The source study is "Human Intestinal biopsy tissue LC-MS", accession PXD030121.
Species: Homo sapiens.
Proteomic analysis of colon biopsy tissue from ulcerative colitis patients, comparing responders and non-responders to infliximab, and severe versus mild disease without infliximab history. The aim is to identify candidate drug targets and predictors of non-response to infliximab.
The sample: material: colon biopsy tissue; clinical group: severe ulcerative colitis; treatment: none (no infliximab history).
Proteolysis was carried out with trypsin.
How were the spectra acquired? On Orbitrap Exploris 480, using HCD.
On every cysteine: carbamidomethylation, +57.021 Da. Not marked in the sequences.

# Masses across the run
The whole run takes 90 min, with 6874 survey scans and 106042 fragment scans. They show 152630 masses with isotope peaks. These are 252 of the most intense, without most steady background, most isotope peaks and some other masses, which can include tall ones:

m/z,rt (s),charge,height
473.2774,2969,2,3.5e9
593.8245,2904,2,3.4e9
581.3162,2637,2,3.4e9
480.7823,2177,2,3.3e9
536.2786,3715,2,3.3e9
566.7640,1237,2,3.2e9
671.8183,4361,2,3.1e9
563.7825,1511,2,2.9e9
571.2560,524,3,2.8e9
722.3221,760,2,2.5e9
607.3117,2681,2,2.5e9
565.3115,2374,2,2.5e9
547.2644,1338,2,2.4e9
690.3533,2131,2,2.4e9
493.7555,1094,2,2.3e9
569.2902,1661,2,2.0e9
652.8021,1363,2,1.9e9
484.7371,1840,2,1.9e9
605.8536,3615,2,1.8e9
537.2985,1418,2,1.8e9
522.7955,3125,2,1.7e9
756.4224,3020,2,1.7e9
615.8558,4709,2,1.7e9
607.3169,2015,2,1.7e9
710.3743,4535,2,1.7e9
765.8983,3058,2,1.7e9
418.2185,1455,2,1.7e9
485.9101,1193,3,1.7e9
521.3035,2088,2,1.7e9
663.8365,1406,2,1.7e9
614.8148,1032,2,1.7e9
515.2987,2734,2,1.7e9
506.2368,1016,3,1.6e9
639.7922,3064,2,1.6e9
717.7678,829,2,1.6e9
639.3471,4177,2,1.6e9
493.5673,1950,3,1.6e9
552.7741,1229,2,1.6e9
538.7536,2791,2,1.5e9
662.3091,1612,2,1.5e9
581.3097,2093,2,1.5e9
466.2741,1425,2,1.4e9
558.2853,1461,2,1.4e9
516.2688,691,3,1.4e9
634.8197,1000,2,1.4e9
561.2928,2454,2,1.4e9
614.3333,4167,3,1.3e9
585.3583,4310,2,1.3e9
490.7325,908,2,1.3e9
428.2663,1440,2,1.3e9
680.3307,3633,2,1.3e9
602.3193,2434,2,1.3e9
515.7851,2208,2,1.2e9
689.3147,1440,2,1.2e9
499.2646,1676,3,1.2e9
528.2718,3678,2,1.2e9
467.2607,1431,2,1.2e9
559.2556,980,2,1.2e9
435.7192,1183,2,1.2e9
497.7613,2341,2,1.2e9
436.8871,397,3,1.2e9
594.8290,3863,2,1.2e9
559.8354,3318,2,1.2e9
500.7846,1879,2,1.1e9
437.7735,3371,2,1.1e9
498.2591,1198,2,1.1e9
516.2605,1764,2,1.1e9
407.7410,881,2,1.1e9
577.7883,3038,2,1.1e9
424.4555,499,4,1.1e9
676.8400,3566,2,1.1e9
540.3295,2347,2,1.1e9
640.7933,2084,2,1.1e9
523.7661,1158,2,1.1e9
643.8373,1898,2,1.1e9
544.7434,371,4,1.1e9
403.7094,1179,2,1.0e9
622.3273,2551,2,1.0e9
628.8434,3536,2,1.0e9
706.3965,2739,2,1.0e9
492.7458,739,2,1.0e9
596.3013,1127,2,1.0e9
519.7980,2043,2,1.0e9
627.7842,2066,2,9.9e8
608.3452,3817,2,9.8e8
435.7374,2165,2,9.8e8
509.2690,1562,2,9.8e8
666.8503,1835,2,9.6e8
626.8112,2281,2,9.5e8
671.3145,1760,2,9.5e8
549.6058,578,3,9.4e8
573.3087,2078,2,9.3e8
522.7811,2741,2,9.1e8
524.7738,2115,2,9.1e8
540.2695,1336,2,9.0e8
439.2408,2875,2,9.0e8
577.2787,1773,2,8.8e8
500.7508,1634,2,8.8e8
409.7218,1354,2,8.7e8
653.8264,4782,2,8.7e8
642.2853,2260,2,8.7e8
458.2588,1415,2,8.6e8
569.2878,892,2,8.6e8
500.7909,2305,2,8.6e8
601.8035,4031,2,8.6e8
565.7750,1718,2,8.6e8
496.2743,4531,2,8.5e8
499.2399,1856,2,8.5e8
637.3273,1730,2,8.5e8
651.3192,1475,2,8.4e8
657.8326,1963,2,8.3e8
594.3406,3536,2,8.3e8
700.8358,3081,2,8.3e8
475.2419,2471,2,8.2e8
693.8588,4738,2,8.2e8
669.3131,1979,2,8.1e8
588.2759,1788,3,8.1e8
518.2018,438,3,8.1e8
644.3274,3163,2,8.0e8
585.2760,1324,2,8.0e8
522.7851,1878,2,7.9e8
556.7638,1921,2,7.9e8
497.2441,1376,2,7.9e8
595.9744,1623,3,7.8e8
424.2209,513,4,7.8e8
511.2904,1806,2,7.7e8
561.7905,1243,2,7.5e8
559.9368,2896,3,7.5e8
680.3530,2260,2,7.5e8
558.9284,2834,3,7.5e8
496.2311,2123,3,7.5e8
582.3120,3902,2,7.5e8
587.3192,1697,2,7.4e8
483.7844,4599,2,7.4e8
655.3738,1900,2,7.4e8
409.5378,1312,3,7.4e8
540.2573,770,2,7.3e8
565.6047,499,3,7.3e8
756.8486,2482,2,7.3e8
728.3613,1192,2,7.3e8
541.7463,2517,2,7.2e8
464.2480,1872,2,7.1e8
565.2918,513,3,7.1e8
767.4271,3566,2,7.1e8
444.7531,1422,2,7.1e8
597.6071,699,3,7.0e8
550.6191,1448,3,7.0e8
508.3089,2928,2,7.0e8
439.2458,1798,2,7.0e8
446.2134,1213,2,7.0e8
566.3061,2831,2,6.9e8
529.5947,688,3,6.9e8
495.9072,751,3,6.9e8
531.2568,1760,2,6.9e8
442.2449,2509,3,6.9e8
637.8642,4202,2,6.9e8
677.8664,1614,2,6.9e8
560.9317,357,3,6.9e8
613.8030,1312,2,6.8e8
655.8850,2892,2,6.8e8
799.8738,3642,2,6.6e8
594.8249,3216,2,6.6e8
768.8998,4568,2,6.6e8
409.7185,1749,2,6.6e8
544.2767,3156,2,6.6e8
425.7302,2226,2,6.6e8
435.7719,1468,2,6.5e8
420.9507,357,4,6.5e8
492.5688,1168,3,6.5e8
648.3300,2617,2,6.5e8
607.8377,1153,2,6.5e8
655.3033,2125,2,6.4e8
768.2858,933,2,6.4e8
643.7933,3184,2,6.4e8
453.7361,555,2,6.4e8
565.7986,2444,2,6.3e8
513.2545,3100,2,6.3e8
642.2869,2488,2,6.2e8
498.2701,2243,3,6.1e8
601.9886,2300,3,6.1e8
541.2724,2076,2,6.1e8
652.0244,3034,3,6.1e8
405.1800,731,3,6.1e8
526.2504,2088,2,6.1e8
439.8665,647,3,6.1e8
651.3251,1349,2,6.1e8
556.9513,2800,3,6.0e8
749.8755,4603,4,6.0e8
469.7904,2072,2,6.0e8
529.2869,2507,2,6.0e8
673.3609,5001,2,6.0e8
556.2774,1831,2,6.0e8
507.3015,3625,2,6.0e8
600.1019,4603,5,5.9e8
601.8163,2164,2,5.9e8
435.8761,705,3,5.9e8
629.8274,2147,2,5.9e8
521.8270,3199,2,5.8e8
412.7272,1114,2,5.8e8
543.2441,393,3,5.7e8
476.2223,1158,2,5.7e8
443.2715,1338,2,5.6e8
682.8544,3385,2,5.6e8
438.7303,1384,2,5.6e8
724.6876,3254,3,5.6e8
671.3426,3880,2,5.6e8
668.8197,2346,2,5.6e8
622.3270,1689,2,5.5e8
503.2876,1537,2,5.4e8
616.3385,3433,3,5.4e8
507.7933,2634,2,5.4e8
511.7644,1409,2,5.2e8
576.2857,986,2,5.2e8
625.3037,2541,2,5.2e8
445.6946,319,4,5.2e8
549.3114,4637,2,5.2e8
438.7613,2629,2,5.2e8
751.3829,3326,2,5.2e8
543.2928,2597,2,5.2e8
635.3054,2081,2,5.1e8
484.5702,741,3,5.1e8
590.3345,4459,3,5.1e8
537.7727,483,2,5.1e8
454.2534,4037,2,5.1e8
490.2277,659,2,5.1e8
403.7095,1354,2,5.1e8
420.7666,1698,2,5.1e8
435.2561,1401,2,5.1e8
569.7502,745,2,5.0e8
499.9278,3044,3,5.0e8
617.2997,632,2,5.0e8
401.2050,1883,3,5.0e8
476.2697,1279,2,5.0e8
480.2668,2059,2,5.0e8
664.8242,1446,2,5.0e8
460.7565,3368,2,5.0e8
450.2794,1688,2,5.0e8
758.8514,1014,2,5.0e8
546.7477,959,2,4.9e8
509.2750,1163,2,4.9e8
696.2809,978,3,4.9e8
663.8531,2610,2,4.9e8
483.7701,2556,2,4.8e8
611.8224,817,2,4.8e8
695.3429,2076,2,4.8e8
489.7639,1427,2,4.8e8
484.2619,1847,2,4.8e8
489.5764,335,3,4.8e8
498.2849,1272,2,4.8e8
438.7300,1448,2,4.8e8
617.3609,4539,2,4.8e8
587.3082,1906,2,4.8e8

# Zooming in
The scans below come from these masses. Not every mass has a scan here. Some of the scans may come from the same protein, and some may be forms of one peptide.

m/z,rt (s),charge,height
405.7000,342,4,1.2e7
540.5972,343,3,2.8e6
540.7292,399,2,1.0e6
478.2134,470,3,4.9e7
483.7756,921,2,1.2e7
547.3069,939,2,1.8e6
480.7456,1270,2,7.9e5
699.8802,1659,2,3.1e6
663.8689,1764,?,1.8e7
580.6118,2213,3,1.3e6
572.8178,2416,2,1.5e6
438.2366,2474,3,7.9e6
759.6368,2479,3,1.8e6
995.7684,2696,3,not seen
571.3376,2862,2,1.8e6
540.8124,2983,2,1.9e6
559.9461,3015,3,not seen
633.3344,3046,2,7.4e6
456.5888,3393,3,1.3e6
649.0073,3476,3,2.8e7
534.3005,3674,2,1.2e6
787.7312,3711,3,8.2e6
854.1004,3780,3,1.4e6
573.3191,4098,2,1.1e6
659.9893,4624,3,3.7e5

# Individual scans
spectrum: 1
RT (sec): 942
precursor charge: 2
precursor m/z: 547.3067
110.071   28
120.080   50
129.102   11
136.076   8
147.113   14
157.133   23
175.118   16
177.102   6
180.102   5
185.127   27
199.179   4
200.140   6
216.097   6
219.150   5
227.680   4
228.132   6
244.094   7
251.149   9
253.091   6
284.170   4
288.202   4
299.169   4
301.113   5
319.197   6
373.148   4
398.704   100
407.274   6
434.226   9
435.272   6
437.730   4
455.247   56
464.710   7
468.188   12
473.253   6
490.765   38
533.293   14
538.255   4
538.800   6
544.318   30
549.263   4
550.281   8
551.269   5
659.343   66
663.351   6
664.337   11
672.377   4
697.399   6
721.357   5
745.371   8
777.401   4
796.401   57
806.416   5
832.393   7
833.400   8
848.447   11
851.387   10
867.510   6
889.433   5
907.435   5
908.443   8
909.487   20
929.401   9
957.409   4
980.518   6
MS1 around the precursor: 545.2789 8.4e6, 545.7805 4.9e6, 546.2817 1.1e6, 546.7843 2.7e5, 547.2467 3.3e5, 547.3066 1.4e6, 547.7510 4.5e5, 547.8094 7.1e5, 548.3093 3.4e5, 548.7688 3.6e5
Ion assignments:
175.118	y1 +R
288.202	y2 +L
544.318	y4 +QQ
659.343	y5 +D
796.401	y6 +H
398.704	y6++
909.487	y7 +L
455.247	y7++
980.518	y8 +A
490.765	y8++
185.127	b2 +LA
435.272	b4 +LH
806.416	b7 +DQQ
157.133	a2
407.274	a4
538.800	prec-NH3++
216.097	internal DQ-CO
244.094	internal DQ
251.149	internal LH
253.091	internal HD
110.071	H immonium
First choice: LALHDQQLR
Confidence in the match: 0.99
Competing matches: n/a
Protein: Vimentin-type intermediate filament-associated coiled-coil protein (VMAC, Q2NL98)

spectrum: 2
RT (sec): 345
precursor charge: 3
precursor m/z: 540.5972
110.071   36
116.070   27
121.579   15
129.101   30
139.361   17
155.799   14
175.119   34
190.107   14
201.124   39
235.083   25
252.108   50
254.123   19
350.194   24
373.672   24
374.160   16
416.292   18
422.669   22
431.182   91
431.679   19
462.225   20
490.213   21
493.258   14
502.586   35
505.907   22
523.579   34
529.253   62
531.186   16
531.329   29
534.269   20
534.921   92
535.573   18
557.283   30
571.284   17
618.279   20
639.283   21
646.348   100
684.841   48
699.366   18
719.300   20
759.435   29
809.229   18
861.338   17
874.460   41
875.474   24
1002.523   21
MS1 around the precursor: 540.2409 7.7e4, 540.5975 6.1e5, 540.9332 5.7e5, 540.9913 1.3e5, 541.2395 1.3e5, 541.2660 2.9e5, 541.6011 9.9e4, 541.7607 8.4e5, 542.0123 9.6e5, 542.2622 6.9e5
Ion assignments:
175.119	y1 +R
416.292	y3 +LK
531.329	y4 +D
646.348	y5 +D
759.435	y6 +I
874.460	y7 +D
1002.523	y8 +Q
684.841	y11++ +THQ
502.586	y12+++ +H
252.108	b2 +NH
490.213	b4 +TH
618.279	b5 +Q
373.672	b6++ +Q
431.182	b7++ +D
493.258	y8-NH3++
557.283	y9-NH3++
235.083	b2-NH3
422.669	b7-NH3++
534.921	prec-NH3+++
110.071	H immonium
First choice: NHTHQQDIDDLKR
Confidence in the match: 0.99
Competing matches: n/a
Protein: Protein max (MAX, P61244)

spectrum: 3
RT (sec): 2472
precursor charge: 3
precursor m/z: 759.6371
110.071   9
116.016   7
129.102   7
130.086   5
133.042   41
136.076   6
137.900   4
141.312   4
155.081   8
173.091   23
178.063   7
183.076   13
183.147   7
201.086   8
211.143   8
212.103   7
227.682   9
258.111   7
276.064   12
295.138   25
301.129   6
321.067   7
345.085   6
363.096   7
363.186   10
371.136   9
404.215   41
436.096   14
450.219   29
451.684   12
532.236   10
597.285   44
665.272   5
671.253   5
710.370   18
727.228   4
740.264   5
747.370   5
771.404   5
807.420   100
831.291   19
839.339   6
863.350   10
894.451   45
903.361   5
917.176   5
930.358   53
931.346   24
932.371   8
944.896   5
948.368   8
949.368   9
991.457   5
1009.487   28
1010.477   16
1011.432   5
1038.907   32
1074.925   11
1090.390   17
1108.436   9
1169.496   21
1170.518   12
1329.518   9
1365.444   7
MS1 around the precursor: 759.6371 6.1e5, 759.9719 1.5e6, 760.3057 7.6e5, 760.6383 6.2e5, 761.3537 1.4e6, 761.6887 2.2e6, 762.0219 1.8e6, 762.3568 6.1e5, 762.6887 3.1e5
Ion assignments:
363.186	y3 +SEK
450.219	y4 +S
597.285	y5 +F
710.370	y6 +L
807.420	y7 +P
404.215	y7++
894.451	y8 +S
1009.487	y9 +D
1169.496	y10 +C
665.272	y11++ +C
863.350	y14++ +HCV
944.896	y15++ +Y
1038.907	y17++ +GM
201.086	b2 +EA
258.111	b3 +G
948.368	b8
129.102	y1-H2O
130.086	y1-NH3
991.457	y9-H2O
183.076	b2-H2O
371.136	b4-H2O
671.253	b6-H2O
831.291	b7-H2O
930.358	b8-H2O
1090.390	b9-H2O
1365.444	b11-H2O
173.091	a2
183.147	internal PL-CO
211.143	internal PL
276.064	internal CD
301.129	internal YH
321.067	internal CC
345.085	internal CDS-H2O
363.096	internal CDS
436.096	internal CCD
110.071	H immonium
133.042	C(cam) immonium
136.076	Y immonium
949.368	b8 isotope
First choice: EAGMYHCVCCDSPLFSSEK
Confidence in the match: 0.99
Competing matches: n/a
Protein: Methionine-R-sulfoxide reductase B2, mitochondrial (MSRB2, Q9Y3D2)

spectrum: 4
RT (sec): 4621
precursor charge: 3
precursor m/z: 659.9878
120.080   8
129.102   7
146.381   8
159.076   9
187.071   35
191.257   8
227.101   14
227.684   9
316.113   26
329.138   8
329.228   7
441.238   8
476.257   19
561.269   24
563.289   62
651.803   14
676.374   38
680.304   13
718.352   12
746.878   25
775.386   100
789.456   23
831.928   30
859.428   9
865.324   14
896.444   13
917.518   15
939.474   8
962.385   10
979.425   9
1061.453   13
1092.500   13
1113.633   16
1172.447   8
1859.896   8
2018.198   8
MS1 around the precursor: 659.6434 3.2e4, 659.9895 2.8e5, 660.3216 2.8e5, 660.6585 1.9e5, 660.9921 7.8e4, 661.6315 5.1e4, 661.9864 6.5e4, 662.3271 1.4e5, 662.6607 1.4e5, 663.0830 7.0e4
Ion assignments:
476.257	y4
563.289	y5 +S
676.374	y6 +L
789.456	y7 +L
917.518	y8 +Q
1113.633	y10 +PV
746.878	y14++
775.386	y15++ +G
831.928	y16++ +L
896.444	y17++ +E
187.071	b2 +GE
316.113	b3 +E
865.324	b9
962.385	b10 +P
1061.453	b11 +V
159.076	a2
120.080	F immonium
First choice: GEELGGGQDPVQLLSGFPR and a sodium ion in place of a proton (+21.982 Da), position not fixed by the fragments
Confidence in the match: 0.90
Competing matches: n/a
Protein: UBX domain-containing protein 1 (UBXN1, Q04323)

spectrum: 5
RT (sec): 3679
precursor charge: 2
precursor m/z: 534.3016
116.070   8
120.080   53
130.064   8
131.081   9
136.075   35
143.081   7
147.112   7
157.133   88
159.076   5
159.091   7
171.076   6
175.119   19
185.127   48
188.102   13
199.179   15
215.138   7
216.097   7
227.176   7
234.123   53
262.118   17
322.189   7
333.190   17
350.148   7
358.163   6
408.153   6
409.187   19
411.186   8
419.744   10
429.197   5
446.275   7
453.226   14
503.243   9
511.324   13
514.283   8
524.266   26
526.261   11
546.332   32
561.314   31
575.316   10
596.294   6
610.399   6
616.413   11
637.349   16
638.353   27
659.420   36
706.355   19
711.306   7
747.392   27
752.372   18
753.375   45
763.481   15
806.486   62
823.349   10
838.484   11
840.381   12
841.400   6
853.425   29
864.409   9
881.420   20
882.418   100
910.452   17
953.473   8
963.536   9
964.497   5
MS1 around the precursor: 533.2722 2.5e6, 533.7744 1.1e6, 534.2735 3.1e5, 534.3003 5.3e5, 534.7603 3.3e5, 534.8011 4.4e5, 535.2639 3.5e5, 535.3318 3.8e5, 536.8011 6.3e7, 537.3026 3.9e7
Ion assignments:
175.119	y1 +R
546.332	y4 +SK[Carbamyl]I
659.420	y5 +L
806.486	y6 +F
262.118	b2 +NF
409.187	b3 +F
234.123	a2
120.080	F immonium
First choice: NFFLSK[Carbamyl]IR
Confidence in the match: 0.90
Competing matches: n/a
Protein: E3 ubiquitin-protein ligase RNF114 (RNF114, Q9Y508)

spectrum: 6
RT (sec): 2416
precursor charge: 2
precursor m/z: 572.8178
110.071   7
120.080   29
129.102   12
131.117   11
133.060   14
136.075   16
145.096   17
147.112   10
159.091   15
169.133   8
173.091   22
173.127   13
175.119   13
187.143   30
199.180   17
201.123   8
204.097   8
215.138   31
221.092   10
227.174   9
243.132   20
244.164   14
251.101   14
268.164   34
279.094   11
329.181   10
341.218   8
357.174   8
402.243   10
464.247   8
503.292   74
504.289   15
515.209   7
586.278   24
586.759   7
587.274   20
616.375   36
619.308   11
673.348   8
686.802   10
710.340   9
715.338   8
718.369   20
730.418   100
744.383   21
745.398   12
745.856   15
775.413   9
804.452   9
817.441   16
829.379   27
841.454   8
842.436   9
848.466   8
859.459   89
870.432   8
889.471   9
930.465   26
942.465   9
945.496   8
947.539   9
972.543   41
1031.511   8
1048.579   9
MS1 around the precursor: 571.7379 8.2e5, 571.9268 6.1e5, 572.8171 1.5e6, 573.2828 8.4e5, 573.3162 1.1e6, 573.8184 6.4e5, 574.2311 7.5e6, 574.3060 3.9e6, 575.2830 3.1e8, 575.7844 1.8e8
Ion assignments:
175.119	y1 +R
402.243	y3 +NL
503.292	y4 +T
616.375	y5 +I
730.418	y6 +N
859.459	y7 +E
972.543	y8 +L
173.091	b2 +AT
841.454	y7-H2O
842.436	y7-NH3
268.164	b3-H2O
145.096	a2
329.181	internal NIT
357.174	internal LEN
First choice: ATLENITNLR
Confidence in the match: 0.99
Competing matches: n/a
Protein: CXXC motif containing zinc binding protein (CZIB, Q9NWV4)

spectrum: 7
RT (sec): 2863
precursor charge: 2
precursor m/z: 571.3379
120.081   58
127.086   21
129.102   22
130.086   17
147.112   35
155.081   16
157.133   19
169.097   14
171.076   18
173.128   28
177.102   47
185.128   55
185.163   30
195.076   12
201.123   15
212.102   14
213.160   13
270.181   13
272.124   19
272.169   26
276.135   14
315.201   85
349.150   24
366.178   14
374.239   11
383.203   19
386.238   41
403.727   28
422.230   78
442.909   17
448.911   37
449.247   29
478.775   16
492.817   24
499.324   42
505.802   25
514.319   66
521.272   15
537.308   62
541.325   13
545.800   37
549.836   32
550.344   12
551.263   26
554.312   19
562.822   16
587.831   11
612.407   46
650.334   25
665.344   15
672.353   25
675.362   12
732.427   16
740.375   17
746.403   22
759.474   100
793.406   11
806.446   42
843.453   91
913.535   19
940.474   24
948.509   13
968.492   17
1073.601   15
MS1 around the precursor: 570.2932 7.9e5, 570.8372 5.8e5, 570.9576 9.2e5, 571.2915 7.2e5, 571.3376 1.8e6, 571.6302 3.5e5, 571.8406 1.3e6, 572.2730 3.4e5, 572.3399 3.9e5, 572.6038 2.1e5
Ion assignments:
147.112	y1 +K
315.201	y3 +PA
386.238	y4 +A
499.324	y5 +L
612.407	y6 +I
759.474	y7 +F
514.319	y9++ +PK[Carbamyl]
212.102	b2 +NP
383.203	b3 +K[Carbamyl]
129.102	y1-H2O
130.086	y1-NH3
201.123	y2-NH3
505.802	y9-NH3++
195.076	b2-NH3
366.178	b3-NH3
562.822	prec-NH3++
120.081	F immonium
First choice: NPK[Carbamyl]FILAPAK
Confidence in the match: 0.90
Competing matches: n/a
Protein: Prolyl 4-hydroxylase subunit alpha-1 (P4HA1, P13674)

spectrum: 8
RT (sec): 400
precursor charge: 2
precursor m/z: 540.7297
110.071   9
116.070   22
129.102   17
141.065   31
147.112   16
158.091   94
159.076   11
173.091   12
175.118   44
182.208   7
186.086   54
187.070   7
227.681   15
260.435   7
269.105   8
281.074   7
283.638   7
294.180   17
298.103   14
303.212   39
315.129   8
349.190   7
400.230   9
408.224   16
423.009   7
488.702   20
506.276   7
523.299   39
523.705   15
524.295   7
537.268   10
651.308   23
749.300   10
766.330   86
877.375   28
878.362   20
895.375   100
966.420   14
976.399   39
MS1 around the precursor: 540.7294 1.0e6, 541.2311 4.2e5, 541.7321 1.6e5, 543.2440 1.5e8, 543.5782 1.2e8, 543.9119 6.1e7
Ion assignments:
147.112	y1 +K
294.180	y2 +F
408.224	y3 +N
537.268	y4 +E
651.308	y5 +N
766.330	y6 +D
895.375	y7 +E
966.420	y8 +A
186.086	b2 +NA
315.129	b3 +E
129.102	y1-H2O
749.300	y6-NH3
877.375	y7-H2O
298.103	b3-NH3
158.091	a2
First choice: NAEDNENFK
Confidence in the match: 0.99
Competing matches: n/a
Protein: CXXC motif containing zinc binding protein (CZIB, Q9NWV4)

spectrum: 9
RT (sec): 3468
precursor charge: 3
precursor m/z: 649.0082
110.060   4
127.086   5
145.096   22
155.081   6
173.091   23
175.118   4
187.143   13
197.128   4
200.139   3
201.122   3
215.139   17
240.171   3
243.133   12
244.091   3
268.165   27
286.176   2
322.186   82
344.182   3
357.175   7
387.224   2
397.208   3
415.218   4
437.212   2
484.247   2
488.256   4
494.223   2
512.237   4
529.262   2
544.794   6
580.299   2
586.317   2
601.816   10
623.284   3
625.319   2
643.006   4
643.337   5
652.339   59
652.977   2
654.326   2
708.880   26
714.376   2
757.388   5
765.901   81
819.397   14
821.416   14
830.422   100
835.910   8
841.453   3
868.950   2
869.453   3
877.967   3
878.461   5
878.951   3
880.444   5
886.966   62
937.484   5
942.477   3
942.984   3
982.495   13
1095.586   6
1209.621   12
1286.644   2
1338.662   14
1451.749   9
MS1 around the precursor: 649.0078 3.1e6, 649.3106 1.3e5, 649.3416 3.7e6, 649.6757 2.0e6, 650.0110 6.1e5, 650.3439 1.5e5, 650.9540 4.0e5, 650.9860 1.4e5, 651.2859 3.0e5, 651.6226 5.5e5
Ion assignments:
175.118	y1 +R
322.186	y2 +F
437.212	y3 +D
819.397	y7
488.256	y8++ +R
544.794	y9++ +L
601.816	y10++ +N
652.339	y11++ +T
708.880	y12++ +I
765.901	y13++ +N
830.422	y14++ +E
886.966	y15++ +L
937.484	y16++ +T
173.091	b2 +AT
286.176	b3 +L
415.218	b4 +E
529.262	b5 +N
1286.644	y11-NH3
757.388	y13-NH3++
821.416	y14-H2O++
877.967	y15-H2O++
155.081	b2-H2O
268.165	b3-H2O
397.208	b4-H2O
512.237	b5-NH3
625.319	b6-NH3
145.096	a2
387.224	a4
643.006	prec-H2O+++
643.337	prec-NH3+++
187.143	internal TL-CO
197.128	internal PV
215.139	internal TL
243.133	internal LE
244.091	internal EN
344.182	internal TLE
357.175	internal LEN
878.461	y15-H2O++ isotope
First choice: ATLENITNLRPVGEDFR
Confidence in the match: 0.99
Competing matches: n/a
Protein: CXXC motif containing zinc binding protein (CZIB, Q9NWV4)

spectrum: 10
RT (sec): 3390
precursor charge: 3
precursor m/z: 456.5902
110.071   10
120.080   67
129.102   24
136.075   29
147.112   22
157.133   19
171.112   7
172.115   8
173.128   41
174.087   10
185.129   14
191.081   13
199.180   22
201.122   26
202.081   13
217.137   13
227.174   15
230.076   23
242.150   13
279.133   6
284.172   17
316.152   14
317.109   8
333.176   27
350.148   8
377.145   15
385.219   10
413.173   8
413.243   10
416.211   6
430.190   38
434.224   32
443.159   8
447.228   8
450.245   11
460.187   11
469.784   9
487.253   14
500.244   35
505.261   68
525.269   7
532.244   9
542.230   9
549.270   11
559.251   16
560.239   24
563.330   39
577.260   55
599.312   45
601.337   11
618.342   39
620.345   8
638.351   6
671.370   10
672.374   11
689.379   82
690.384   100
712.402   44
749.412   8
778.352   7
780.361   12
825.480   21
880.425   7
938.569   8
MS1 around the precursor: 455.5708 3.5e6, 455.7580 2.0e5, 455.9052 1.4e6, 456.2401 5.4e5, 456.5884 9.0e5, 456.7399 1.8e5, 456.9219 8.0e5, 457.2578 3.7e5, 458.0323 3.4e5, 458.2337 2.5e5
Ion assignments:
147.112	y1 +K
284.172	y2 +H
385.219	y3 +T
500.244	y4 +D
599.312	y5 +V
712.402	y6 +L
825.480	y7 +L
413.243	y7++
938.569	y8 +L
469.784	y8++
202.081	b2 +NS
317.109	b3 +D
430.190	b4 +L
129.102	y1-H2O
525.269	b5-H2O
638.351	b6-H2O
174.087	a2
316.152	internal SDL
110.071	H immonium
First choice: NSDLLLLVDTHK
Confidence in the match: 0.90
Competing matches: n/a
Protein: Protein GOLM2 (GOLM2, Q6P4E1)

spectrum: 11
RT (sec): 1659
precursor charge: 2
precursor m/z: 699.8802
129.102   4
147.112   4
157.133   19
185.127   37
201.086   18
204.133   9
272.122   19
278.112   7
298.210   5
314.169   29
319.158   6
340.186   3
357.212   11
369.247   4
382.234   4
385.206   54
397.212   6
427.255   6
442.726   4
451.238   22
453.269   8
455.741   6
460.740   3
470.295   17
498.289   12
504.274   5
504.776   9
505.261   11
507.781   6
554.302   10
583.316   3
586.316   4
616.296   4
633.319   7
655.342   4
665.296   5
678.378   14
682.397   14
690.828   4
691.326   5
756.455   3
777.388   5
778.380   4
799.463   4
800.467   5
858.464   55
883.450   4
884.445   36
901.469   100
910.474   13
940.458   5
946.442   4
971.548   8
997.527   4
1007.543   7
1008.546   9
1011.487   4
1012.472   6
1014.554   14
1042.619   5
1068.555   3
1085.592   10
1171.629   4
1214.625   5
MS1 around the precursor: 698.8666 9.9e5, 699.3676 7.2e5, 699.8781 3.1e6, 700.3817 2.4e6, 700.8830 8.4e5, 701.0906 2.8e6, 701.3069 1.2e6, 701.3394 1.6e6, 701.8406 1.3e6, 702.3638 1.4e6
Ion assignments:
147.112	y1 +K
204.133	y2 +G
319.158	y3 +D
505.261	y5 +SV
633.319	y6 +Q
901.469	y8 +PK[Carbamyl]
451.238	y8++
1014.554	y9 +L
507.781	y9++
1085.592	y10 +A
1214.625	y11 +E
185.127	b2 +LA
314.169	b3 +E
385.206	b4 +A
498.289	b5 +L
129.102	y1-H2O
616.296	y6-NH3
883.450	y8-H2O
884.445	y8-NH3
442.726	y8-NH3++
997.527	y9-NH3
1068.555	y10-NH3
157.133	a2
357.212	a4
470.295	a5
201.086	internal AE
272.122	internal AEA
583.316	internal PK[Carbamyl]QSV
First choice: LAEALPK[Carbamyl]QSVDGK
Confidence in the match: 0.90
Competing matches: n/a
Protein: Transcription factor BTF3 (BTF3, P20290)

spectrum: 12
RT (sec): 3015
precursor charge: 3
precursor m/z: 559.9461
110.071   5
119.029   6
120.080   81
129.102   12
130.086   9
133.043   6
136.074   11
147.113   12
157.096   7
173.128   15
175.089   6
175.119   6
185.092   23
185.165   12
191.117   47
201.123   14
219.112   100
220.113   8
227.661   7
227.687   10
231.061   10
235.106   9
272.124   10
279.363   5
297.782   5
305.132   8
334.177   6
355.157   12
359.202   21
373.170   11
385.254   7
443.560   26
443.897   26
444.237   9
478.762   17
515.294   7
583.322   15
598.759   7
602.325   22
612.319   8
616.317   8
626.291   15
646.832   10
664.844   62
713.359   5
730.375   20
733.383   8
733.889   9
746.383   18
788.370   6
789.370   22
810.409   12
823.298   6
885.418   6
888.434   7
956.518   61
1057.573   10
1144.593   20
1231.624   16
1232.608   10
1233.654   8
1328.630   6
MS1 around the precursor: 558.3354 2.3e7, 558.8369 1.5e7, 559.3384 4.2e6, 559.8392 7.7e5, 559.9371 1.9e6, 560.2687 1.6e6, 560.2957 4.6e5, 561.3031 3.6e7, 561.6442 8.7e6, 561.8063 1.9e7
Ion assignments:
147.113	y1 +K
583.322	y5
746.383	y6 +Y
956.518	y8 +PL
478.762	y8++
1057.573	y9 +T
1144.593	y10 +S
1231.624	y11 +S
616.317	y11++
664.844	y12++ +P
730.375	y13++ +M
219.112	b2 +FA
129.102	y1-H2O
130.086	y1-NH3
191.117	a2
157.096	internal PS-CO
185.092	internal PS
272.124	internal PSS
373.170	internal PSST
626.291	internal PLYHD
110.071	H immonium
120.080	F immonium
136.074	Y immonium
220.113	b2 isotope
First choice: FAMPSSTPLYHDAIK
Confidence in the match: 0.99
Competing matches: n/a
Protein: B-cell CLL/lymphoma 9 protein (BCL9, O00512)

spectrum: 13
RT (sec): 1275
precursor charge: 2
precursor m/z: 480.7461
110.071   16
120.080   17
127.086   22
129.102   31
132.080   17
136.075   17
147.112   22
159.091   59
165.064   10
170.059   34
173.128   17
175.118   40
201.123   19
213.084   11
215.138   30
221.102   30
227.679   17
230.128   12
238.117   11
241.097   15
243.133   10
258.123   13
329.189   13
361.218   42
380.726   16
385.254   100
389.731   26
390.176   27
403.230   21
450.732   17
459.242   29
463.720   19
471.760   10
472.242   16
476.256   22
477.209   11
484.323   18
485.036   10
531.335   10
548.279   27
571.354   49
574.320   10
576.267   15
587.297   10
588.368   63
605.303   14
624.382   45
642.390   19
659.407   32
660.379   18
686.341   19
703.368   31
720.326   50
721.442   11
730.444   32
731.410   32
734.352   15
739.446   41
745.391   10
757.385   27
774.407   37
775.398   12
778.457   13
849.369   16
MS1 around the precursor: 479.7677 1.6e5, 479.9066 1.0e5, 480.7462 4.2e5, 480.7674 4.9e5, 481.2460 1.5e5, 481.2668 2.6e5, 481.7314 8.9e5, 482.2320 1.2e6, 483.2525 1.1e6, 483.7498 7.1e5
Ion assignments:
175.118	y1 +R
403.230	y3 +LD
574.320	y4 +K[Carbamyl]
703.368	y5 +E
774.407	y6 +A
258.123	b2 +WA
686.341	y5-NH3
757.385	y6-NH3
230.128	a2
472.242	prec-NH3++
159.091	W immonium
First choice: WAEK[Carbamyl]LDR
Confidence in the match: 0.90
Competing matches: n/a
Protein: Prolyl 4-hydroxylase subunit alpha-1 (P4HA1, P13674)

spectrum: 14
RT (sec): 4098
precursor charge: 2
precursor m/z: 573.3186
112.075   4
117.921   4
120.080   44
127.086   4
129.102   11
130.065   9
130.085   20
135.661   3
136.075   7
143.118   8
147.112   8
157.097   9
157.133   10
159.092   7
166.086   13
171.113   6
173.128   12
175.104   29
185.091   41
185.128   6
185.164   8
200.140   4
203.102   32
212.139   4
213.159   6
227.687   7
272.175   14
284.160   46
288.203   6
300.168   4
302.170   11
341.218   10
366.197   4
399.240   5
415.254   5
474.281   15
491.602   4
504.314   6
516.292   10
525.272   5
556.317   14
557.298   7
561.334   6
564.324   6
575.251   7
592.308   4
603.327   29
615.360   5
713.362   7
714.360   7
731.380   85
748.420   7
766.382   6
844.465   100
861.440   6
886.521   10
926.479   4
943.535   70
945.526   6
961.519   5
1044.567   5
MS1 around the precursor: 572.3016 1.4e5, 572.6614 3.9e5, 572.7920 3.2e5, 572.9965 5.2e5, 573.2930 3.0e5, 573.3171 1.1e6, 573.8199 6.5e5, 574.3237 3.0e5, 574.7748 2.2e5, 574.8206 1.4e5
Ion assignments:
288.203	y2 +LR
474.281	y3 +W
603.327	y4 +E
731.380	y5 +Q
366.197	y5++
844.465	y6 +L
943.535	y7 +V
1044.567	y8 +T
203.102	b2 +TT
302.170	b3 +V
415.254	b4 +L
713.362	y5-H2O
714.360	y5-NH3
185.091	b2-H2O
284.160	b3-H2O
185.164	internal VL-CO
213.159	internal VL
272.175	internal WL-CO
300.168	internal WL
341.218	internal VLQ
159.092	W immonium
First choice: TTVLQEWLR
Confidence in the match: 0.99
Competing matches: n/a
Protein: KN motif and ankyrin repeat domain-containing protein 2 (KANK2, Q63ZY3)

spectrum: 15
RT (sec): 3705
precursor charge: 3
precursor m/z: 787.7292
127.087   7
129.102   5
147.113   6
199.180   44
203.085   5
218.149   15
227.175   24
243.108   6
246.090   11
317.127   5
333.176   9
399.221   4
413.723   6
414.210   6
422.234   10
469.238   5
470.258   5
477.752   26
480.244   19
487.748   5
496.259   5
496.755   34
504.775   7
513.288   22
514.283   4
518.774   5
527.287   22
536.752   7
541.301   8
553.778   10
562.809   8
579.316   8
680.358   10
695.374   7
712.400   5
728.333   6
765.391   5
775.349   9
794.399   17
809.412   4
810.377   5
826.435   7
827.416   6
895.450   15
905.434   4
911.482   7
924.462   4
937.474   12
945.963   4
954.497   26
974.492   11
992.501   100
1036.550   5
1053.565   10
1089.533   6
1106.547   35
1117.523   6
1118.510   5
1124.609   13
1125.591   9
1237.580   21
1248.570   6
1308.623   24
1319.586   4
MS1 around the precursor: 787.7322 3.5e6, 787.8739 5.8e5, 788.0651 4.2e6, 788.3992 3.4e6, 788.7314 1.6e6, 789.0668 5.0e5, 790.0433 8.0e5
Ion assignments:
147.113	y1 +K
218.149	y2 +A
333.176	y3 +D
480.244	y4 +F
579.316	y5 +V
680.358	y6 +T
794.399	y7 +N
227.175	b2 +LI
399.221	b4 +GD
470.258	b5 +A
541.301	b6 +A
911.482	b9 +KNQ
129.102	y1-H2O
905.434	y8-NH3
937.474	y17-H2O++
199.180	a2
First choice: LIGDAAKNQVAM[Oxidation]NPQNTVFDAK
Confidence in the match: 0.99
Competing matches: n/a
Protein: Heat shock 70 kDa protein 1-like (HSPA1L, P34931)

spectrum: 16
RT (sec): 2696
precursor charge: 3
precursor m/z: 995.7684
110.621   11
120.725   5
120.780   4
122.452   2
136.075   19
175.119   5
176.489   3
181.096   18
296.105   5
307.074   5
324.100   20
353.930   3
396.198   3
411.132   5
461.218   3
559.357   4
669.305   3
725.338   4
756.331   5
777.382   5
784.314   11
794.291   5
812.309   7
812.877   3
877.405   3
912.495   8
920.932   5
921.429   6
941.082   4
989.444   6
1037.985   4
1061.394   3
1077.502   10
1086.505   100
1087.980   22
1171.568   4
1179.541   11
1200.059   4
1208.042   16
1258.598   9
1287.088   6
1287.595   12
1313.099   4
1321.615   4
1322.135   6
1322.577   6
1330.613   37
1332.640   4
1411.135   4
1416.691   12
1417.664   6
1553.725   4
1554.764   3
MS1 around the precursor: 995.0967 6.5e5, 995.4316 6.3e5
Ion assignments:
175.119	y1 +R
559.357	y5
912.495	y8 +ESH
1171.568	y11 +GSD
1258.598	y12 +S
1416.691	y14 +GT
1553.725	y15 +H
777.382	y15++
812.877	y16++ +A
877.405	y17++ +E
920.932	y18++ +S
1037.985	y20++ +SF
1086.505	y21++ +P
1179.541	y22++ +W
1208.042	y23++ +G
1287.088	y25++ +GT
1330.613	y26++ +S
324.100	b2 +YC
411.132	b3 +S
812.309	b7
784.314	b14++
1077.502	y21-H2O++
1321.615	y26-H2O++
794.291	b7-H2O
296.105	a2
989.444	prec-NH3+++
136.075	Y immonium
921.429	y18++ isotope
1287.595	y25++ isotope
First choice: YCSGTGWPSFSEAHGTSGSDESHTGILR at M+2
Confidence in the match: 0.99
Competing matches: n/a
Protein: Methionine-R-sulfoxide reductase B2, mitochondrial (MSRB2, Q9Y3D2)

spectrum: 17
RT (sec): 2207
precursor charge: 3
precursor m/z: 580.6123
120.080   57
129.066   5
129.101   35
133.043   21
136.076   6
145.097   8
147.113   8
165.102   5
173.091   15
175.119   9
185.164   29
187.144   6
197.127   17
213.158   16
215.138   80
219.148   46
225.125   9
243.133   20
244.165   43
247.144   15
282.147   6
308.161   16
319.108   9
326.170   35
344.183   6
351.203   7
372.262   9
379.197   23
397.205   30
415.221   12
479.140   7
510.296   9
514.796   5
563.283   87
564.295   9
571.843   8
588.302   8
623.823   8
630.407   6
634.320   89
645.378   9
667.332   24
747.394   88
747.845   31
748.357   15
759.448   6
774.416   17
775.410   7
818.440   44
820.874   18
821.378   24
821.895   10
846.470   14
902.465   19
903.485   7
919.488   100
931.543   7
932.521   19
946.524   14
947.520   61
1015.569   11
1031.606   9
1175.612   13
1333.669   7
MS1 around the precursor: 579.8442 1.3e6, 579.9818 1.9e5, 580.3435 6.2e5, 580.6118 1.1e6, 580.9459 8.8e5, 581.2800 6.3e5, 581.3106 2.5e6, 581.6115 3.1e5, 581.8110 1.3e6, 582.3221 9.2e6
Ion assignments:
147.113	y1 +K
244.165	y2 +P
372.262	y3 +K
645.378	y5 +CL
774.416	y6 +E
902.465	y7 +Q
1015.569	y8 +L
1175.612	y9 +C
588.302	y9++
623.823	y10++ +A
1333.669	y11 +S
667.332	y11++
820.874	y13++ +FC
247.144	b2 +VF
129.101	y1-H2O
379.197	y6-NH3++
219.148	a2
319.108	internal CSA
479.140	internal CSAC
120.080	F immonium
133.043	C(cam) immonium
821.378	y13++ isotope
First choice: VFCSACLQECLKPK
Confidence in the match: 0.99
Competing matches: n/a
Protein: E3 ubiquitin-protein ligase RNF114 (RNF114, Q9Y508)

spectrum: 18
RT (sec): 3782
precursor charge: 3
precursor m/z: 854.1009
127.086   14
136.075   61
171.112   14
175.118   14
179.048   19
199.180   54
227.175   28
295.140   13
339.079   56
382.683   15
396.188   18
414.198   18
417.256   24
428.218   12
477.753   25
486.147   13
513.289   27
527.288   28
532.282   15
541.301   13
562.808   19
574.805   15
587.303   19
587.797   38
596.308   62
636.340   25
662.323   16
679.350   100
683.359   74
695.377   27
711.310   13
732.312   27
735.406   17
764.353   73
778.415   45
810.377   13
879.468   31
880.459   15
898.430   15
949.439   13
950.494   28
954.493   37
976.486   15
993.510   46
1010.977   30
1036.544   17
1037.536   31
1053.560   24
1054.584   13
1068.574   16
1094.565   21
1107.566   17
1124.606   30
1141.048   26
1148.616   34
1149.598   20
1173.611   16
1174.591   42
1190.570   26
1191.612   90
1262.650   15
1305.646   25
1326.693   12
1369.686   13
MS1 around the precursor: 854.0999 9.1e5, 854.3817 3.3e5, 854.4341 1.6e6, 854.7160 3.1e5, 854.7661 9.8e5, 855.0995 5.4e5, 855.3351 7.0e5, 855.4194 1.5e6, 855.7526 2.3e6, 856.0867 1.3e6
Ion assignments:
175.118	y1 +R
636.340	y5
735.406	y6 +V
950.494	y8 +NT
1191.612	y10 +P[Oxidation]Q
596.308	y10++
1305.646	y11 +N
227.175	b2 +LI
541.301	b6
954.493	b9 +K[Carbamyl]NQ
477.753	b9++
1053.560	b10 +V
527.288	b10++
1124.606	b11 +A
562.808	b11++
1369.686	b13 +MN
1173.611	y10-H2O
1174.591	y10-NH3
587.303	y10-H2O++
587.797	y10-NH3++
695.377	b7-NH3
1036.544	b10-NH3
1107.566	b11-NH3
199.180	a2
First choice: LIGDAAK[Carbamyl]NQVAMNP[Oxidation]QNTVFDAKR
Confidence in the match: 0.35
Competing matches: another sequence or form (confidence 0.65)
Protein: Heat shock 70 kDa protein 1-like (HSPA1L, P34931), if the peptide is right

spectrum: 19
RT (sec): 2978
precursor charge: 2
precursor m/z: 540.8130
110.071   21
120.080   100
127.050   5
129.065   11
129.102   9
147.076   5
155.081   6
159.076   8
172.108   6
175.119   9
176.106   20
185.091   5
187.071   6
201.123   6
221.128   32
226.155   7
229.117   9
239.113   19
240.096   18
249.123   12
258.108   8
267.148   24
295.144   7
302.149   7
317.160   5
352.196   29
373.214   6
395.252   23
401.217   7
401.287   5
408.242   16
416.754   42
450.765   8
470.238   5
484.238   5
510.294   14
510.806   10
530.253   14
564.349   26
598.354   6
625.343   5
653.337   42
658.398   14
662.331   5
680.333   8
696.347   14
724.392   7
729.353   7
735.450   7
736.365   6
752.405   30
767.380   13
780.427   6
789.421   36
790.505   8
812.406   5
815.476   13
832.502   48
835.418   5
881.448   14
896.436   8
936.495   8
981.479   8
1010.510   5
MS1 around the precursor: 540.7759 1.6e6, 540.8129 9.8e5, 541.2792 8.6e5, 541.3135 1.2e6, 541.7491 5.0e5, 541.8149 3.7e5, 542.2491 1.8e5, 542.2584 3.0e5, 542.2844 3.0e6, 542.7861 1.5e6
Ion assignments:
175.119	y1 +R
401.287	y3 +IL
564.349	y4 +Y
735.450	y5 +K[Carbamyl]
832.502	y6 +P
416.754	y6++
249.123	b2 +FT
680.333	b5 +PK[Carbamyl]Y
815.476	y6-NH3
408.242	y6-NH3++
662.331	b5-H2O
221.128	a2
120.080	F immonium
First choice: FTPK[Carbamyl]YILR
Confidence in the match: 0.90
Competing matches: n/a
Protein: Lamin-B2 (LMNB2, Q03252)

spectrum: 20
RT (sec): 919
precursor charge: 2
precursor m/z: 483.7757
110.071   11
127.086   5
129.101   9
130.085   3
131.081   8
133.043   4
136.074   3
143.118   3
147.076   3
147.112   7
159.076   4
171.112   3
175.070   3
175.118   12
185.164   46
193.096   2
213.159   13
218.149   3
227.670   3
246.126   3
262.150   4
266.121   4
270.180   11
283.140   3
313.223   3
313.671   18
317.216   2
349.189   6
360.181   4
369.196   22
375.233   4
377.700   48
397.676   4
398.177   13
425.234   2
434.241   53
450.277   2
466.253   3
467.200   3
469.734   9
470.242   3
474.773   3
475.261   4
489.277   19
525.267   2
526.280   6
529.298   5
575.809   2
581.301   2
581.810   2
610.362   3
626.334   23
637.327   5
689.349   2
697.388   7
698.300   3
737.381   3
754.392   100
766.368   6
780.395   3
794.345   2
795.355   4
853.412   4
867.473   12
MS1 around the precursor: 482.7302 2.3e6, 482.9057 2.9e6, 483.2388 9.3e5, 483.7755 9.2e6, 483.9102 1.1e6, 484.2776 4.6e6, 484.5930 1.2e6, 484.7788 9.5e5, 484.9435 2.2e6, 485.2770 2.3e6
Ion assignments:
175.118	y1 +R
262.150	y2 +S
375.233	y3 +L
489.277	y4 +N
626.334	y5 +H
313.671	y5++
349.189	y6++ +A
754.392	y7 +G
377.700	y7++
867.473	y8 +L
434.241	y8++
213.159	b2 +VL
270.180	b3 +G
425.234	y8-H2O++
185.164	a2
474.773	prec-H2O++
475.261	prec-NH3++
143.118	internal LG-CO
171.112	internal LG
110.071	H immonium
First choice: VLGAHNLSR
Confidence in the match: 0.99
Competing matches: n/a
Protein: Neutrophil elastase (ELANE, P08246)

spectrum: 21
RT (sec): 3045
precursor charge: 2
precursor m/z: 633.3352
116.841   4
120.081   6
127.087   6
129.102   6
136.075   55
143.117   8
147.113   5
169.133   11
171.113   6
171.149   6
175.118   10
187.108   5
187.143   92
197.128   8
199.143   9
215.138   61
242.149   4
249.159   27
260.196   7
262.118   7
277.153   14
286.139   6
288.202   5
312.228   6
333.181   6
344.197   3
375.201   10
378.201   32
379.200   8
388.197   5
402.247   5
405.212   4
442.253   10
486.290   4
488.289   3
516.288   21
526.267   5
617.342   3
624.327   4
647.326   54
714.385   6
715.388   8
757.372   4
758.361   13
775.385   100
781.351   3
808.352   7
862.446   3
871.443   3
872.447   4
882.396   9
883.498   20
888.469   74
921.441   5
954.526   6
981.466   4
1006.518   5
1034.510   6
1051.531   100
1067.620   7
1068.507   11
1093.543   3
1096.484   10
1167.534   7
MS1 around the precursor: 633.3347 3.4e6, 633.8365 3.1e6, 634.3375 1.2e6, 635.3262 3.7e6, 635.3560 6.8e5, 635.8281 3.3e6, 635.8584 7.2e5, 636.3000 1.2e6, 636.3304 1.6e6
Ion assignments:
175.118	y1 +R
288.202	y2 +L
402.247	y3 +N
516.288	y4 +N
647.326	y5 +M
775.385	y6 +Q
388.197	y6++
888.469	y7 +L
1051.531	y8 +Y
526.267	y8++
215.138	b2 +TL
378.201	b3 +Y
758.361	y6-NH3
871.443	y7-NH3
1034.510	y8-NH3
197.128	b2-H2O
187.143	a2
624.327	prec-H2O++
242.149	internal LQ
249.159	internal LY-CO
277.153	internal LY
405.212	internal YLQ
136.075	Y immonium
872.447	y7-NH3 isotope
First choice: TLYLQMNNLR
Confidence in the match: 0.99
Competing matches: n/a
Protein: Probable non-functional immunoglobulin heavy variable 3-38 (IGHV3-38, A0A0C4DH36)

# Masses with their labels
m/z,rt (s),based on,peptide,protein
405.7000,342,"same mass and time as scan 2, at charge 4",NHTHQQDIDDLKR,MAX
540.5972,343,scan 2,NHTHQQDIDDLKR,MAX
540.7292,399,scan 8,NAEDNENFK,CZIB
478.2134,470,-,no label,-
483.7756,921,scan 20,VLGAHNLSR,ELANE
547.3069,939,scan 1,LALHDQQLR,VMAC
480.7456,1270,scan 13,WAEK[Carbamyl]LDR,P4HA1
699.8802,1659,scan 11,LAEALPK[Carbamyl]QSVDGK,BTF3
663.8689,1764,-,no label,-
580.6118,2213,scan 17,VFCSACLQECLKPK,RNF114
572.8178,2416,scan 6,ATLENITNLR,CZIB
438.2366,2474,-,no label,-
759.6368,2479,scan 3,EAGMYHCVCCDSPLFSSEK,MSRB2
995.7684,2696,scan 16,YCSGTGWPSFSEAHGTSGSDESHTGILR at M+2,MSRB2
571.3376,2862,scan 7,NPK[Carbamyl]FILAPAK,P4HA1
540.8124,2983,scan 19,FTPK[Carbamyl]YILR,LMNB2
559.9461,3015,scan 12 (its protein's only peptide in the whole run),FAMPSSTPLYHDAIK,BCL9 (rests on one peptide)
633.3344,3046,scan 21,TLYLQMNNLR,IGHV3-38
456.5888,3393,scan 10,NSDLLLLVDTHK,GOLM2
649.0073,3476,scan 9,ATLENITNLRPVGEDFR,CZIB
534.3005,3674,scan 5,NFFLSK[Carbamyl]IR,RNF114
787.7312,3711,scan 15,LIGDAAKNQVAM[Oxidation]NPQNTVFDAK,HSPA1L
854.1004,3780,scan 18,LIGDAAK[Carbamyl]NQVAMNP[Oxidation]QNTVFDAKR (only a guess),"HSPA1L, if the peptide is right"
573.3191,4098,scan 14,TTVLQEWLR,KANK2
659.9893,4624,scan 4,"GEELGGGQDPVQLLSGFPR and a sodium ion in place of a proton (+21.982 Da), position not fixed by the fragments",UBXN1

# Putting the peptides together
- Scans 3 and 16: 2 peptides of Methionine-R-sulfoxide reductase B2, mitochondrial (MSRB2, Q9Y3D2). These scans cover residues 84-102 and 104-131 of its 182 residues.
- Scans 5 and 17: 2 peptides of E3 ubiquitin-protein ligase RNF114 (RNF114, Q9Y508). These scans cover residues 47-60 and 97-104 of its 228 residues.
- Scans 6, 8 and 9: 3 peptides of CXXC motif containing zinc binding protein (CZIB, Q9NWV4). These scans cover residues 10-26 and 87-95 of its 160 residues.
- Scans 7 and 13: 2 peptides of Prolyl 4-hydroxylase subunit alpha-1 (P4HA1, P13674). These scans cover residues 59-65 and 318-327 of its 534 residues.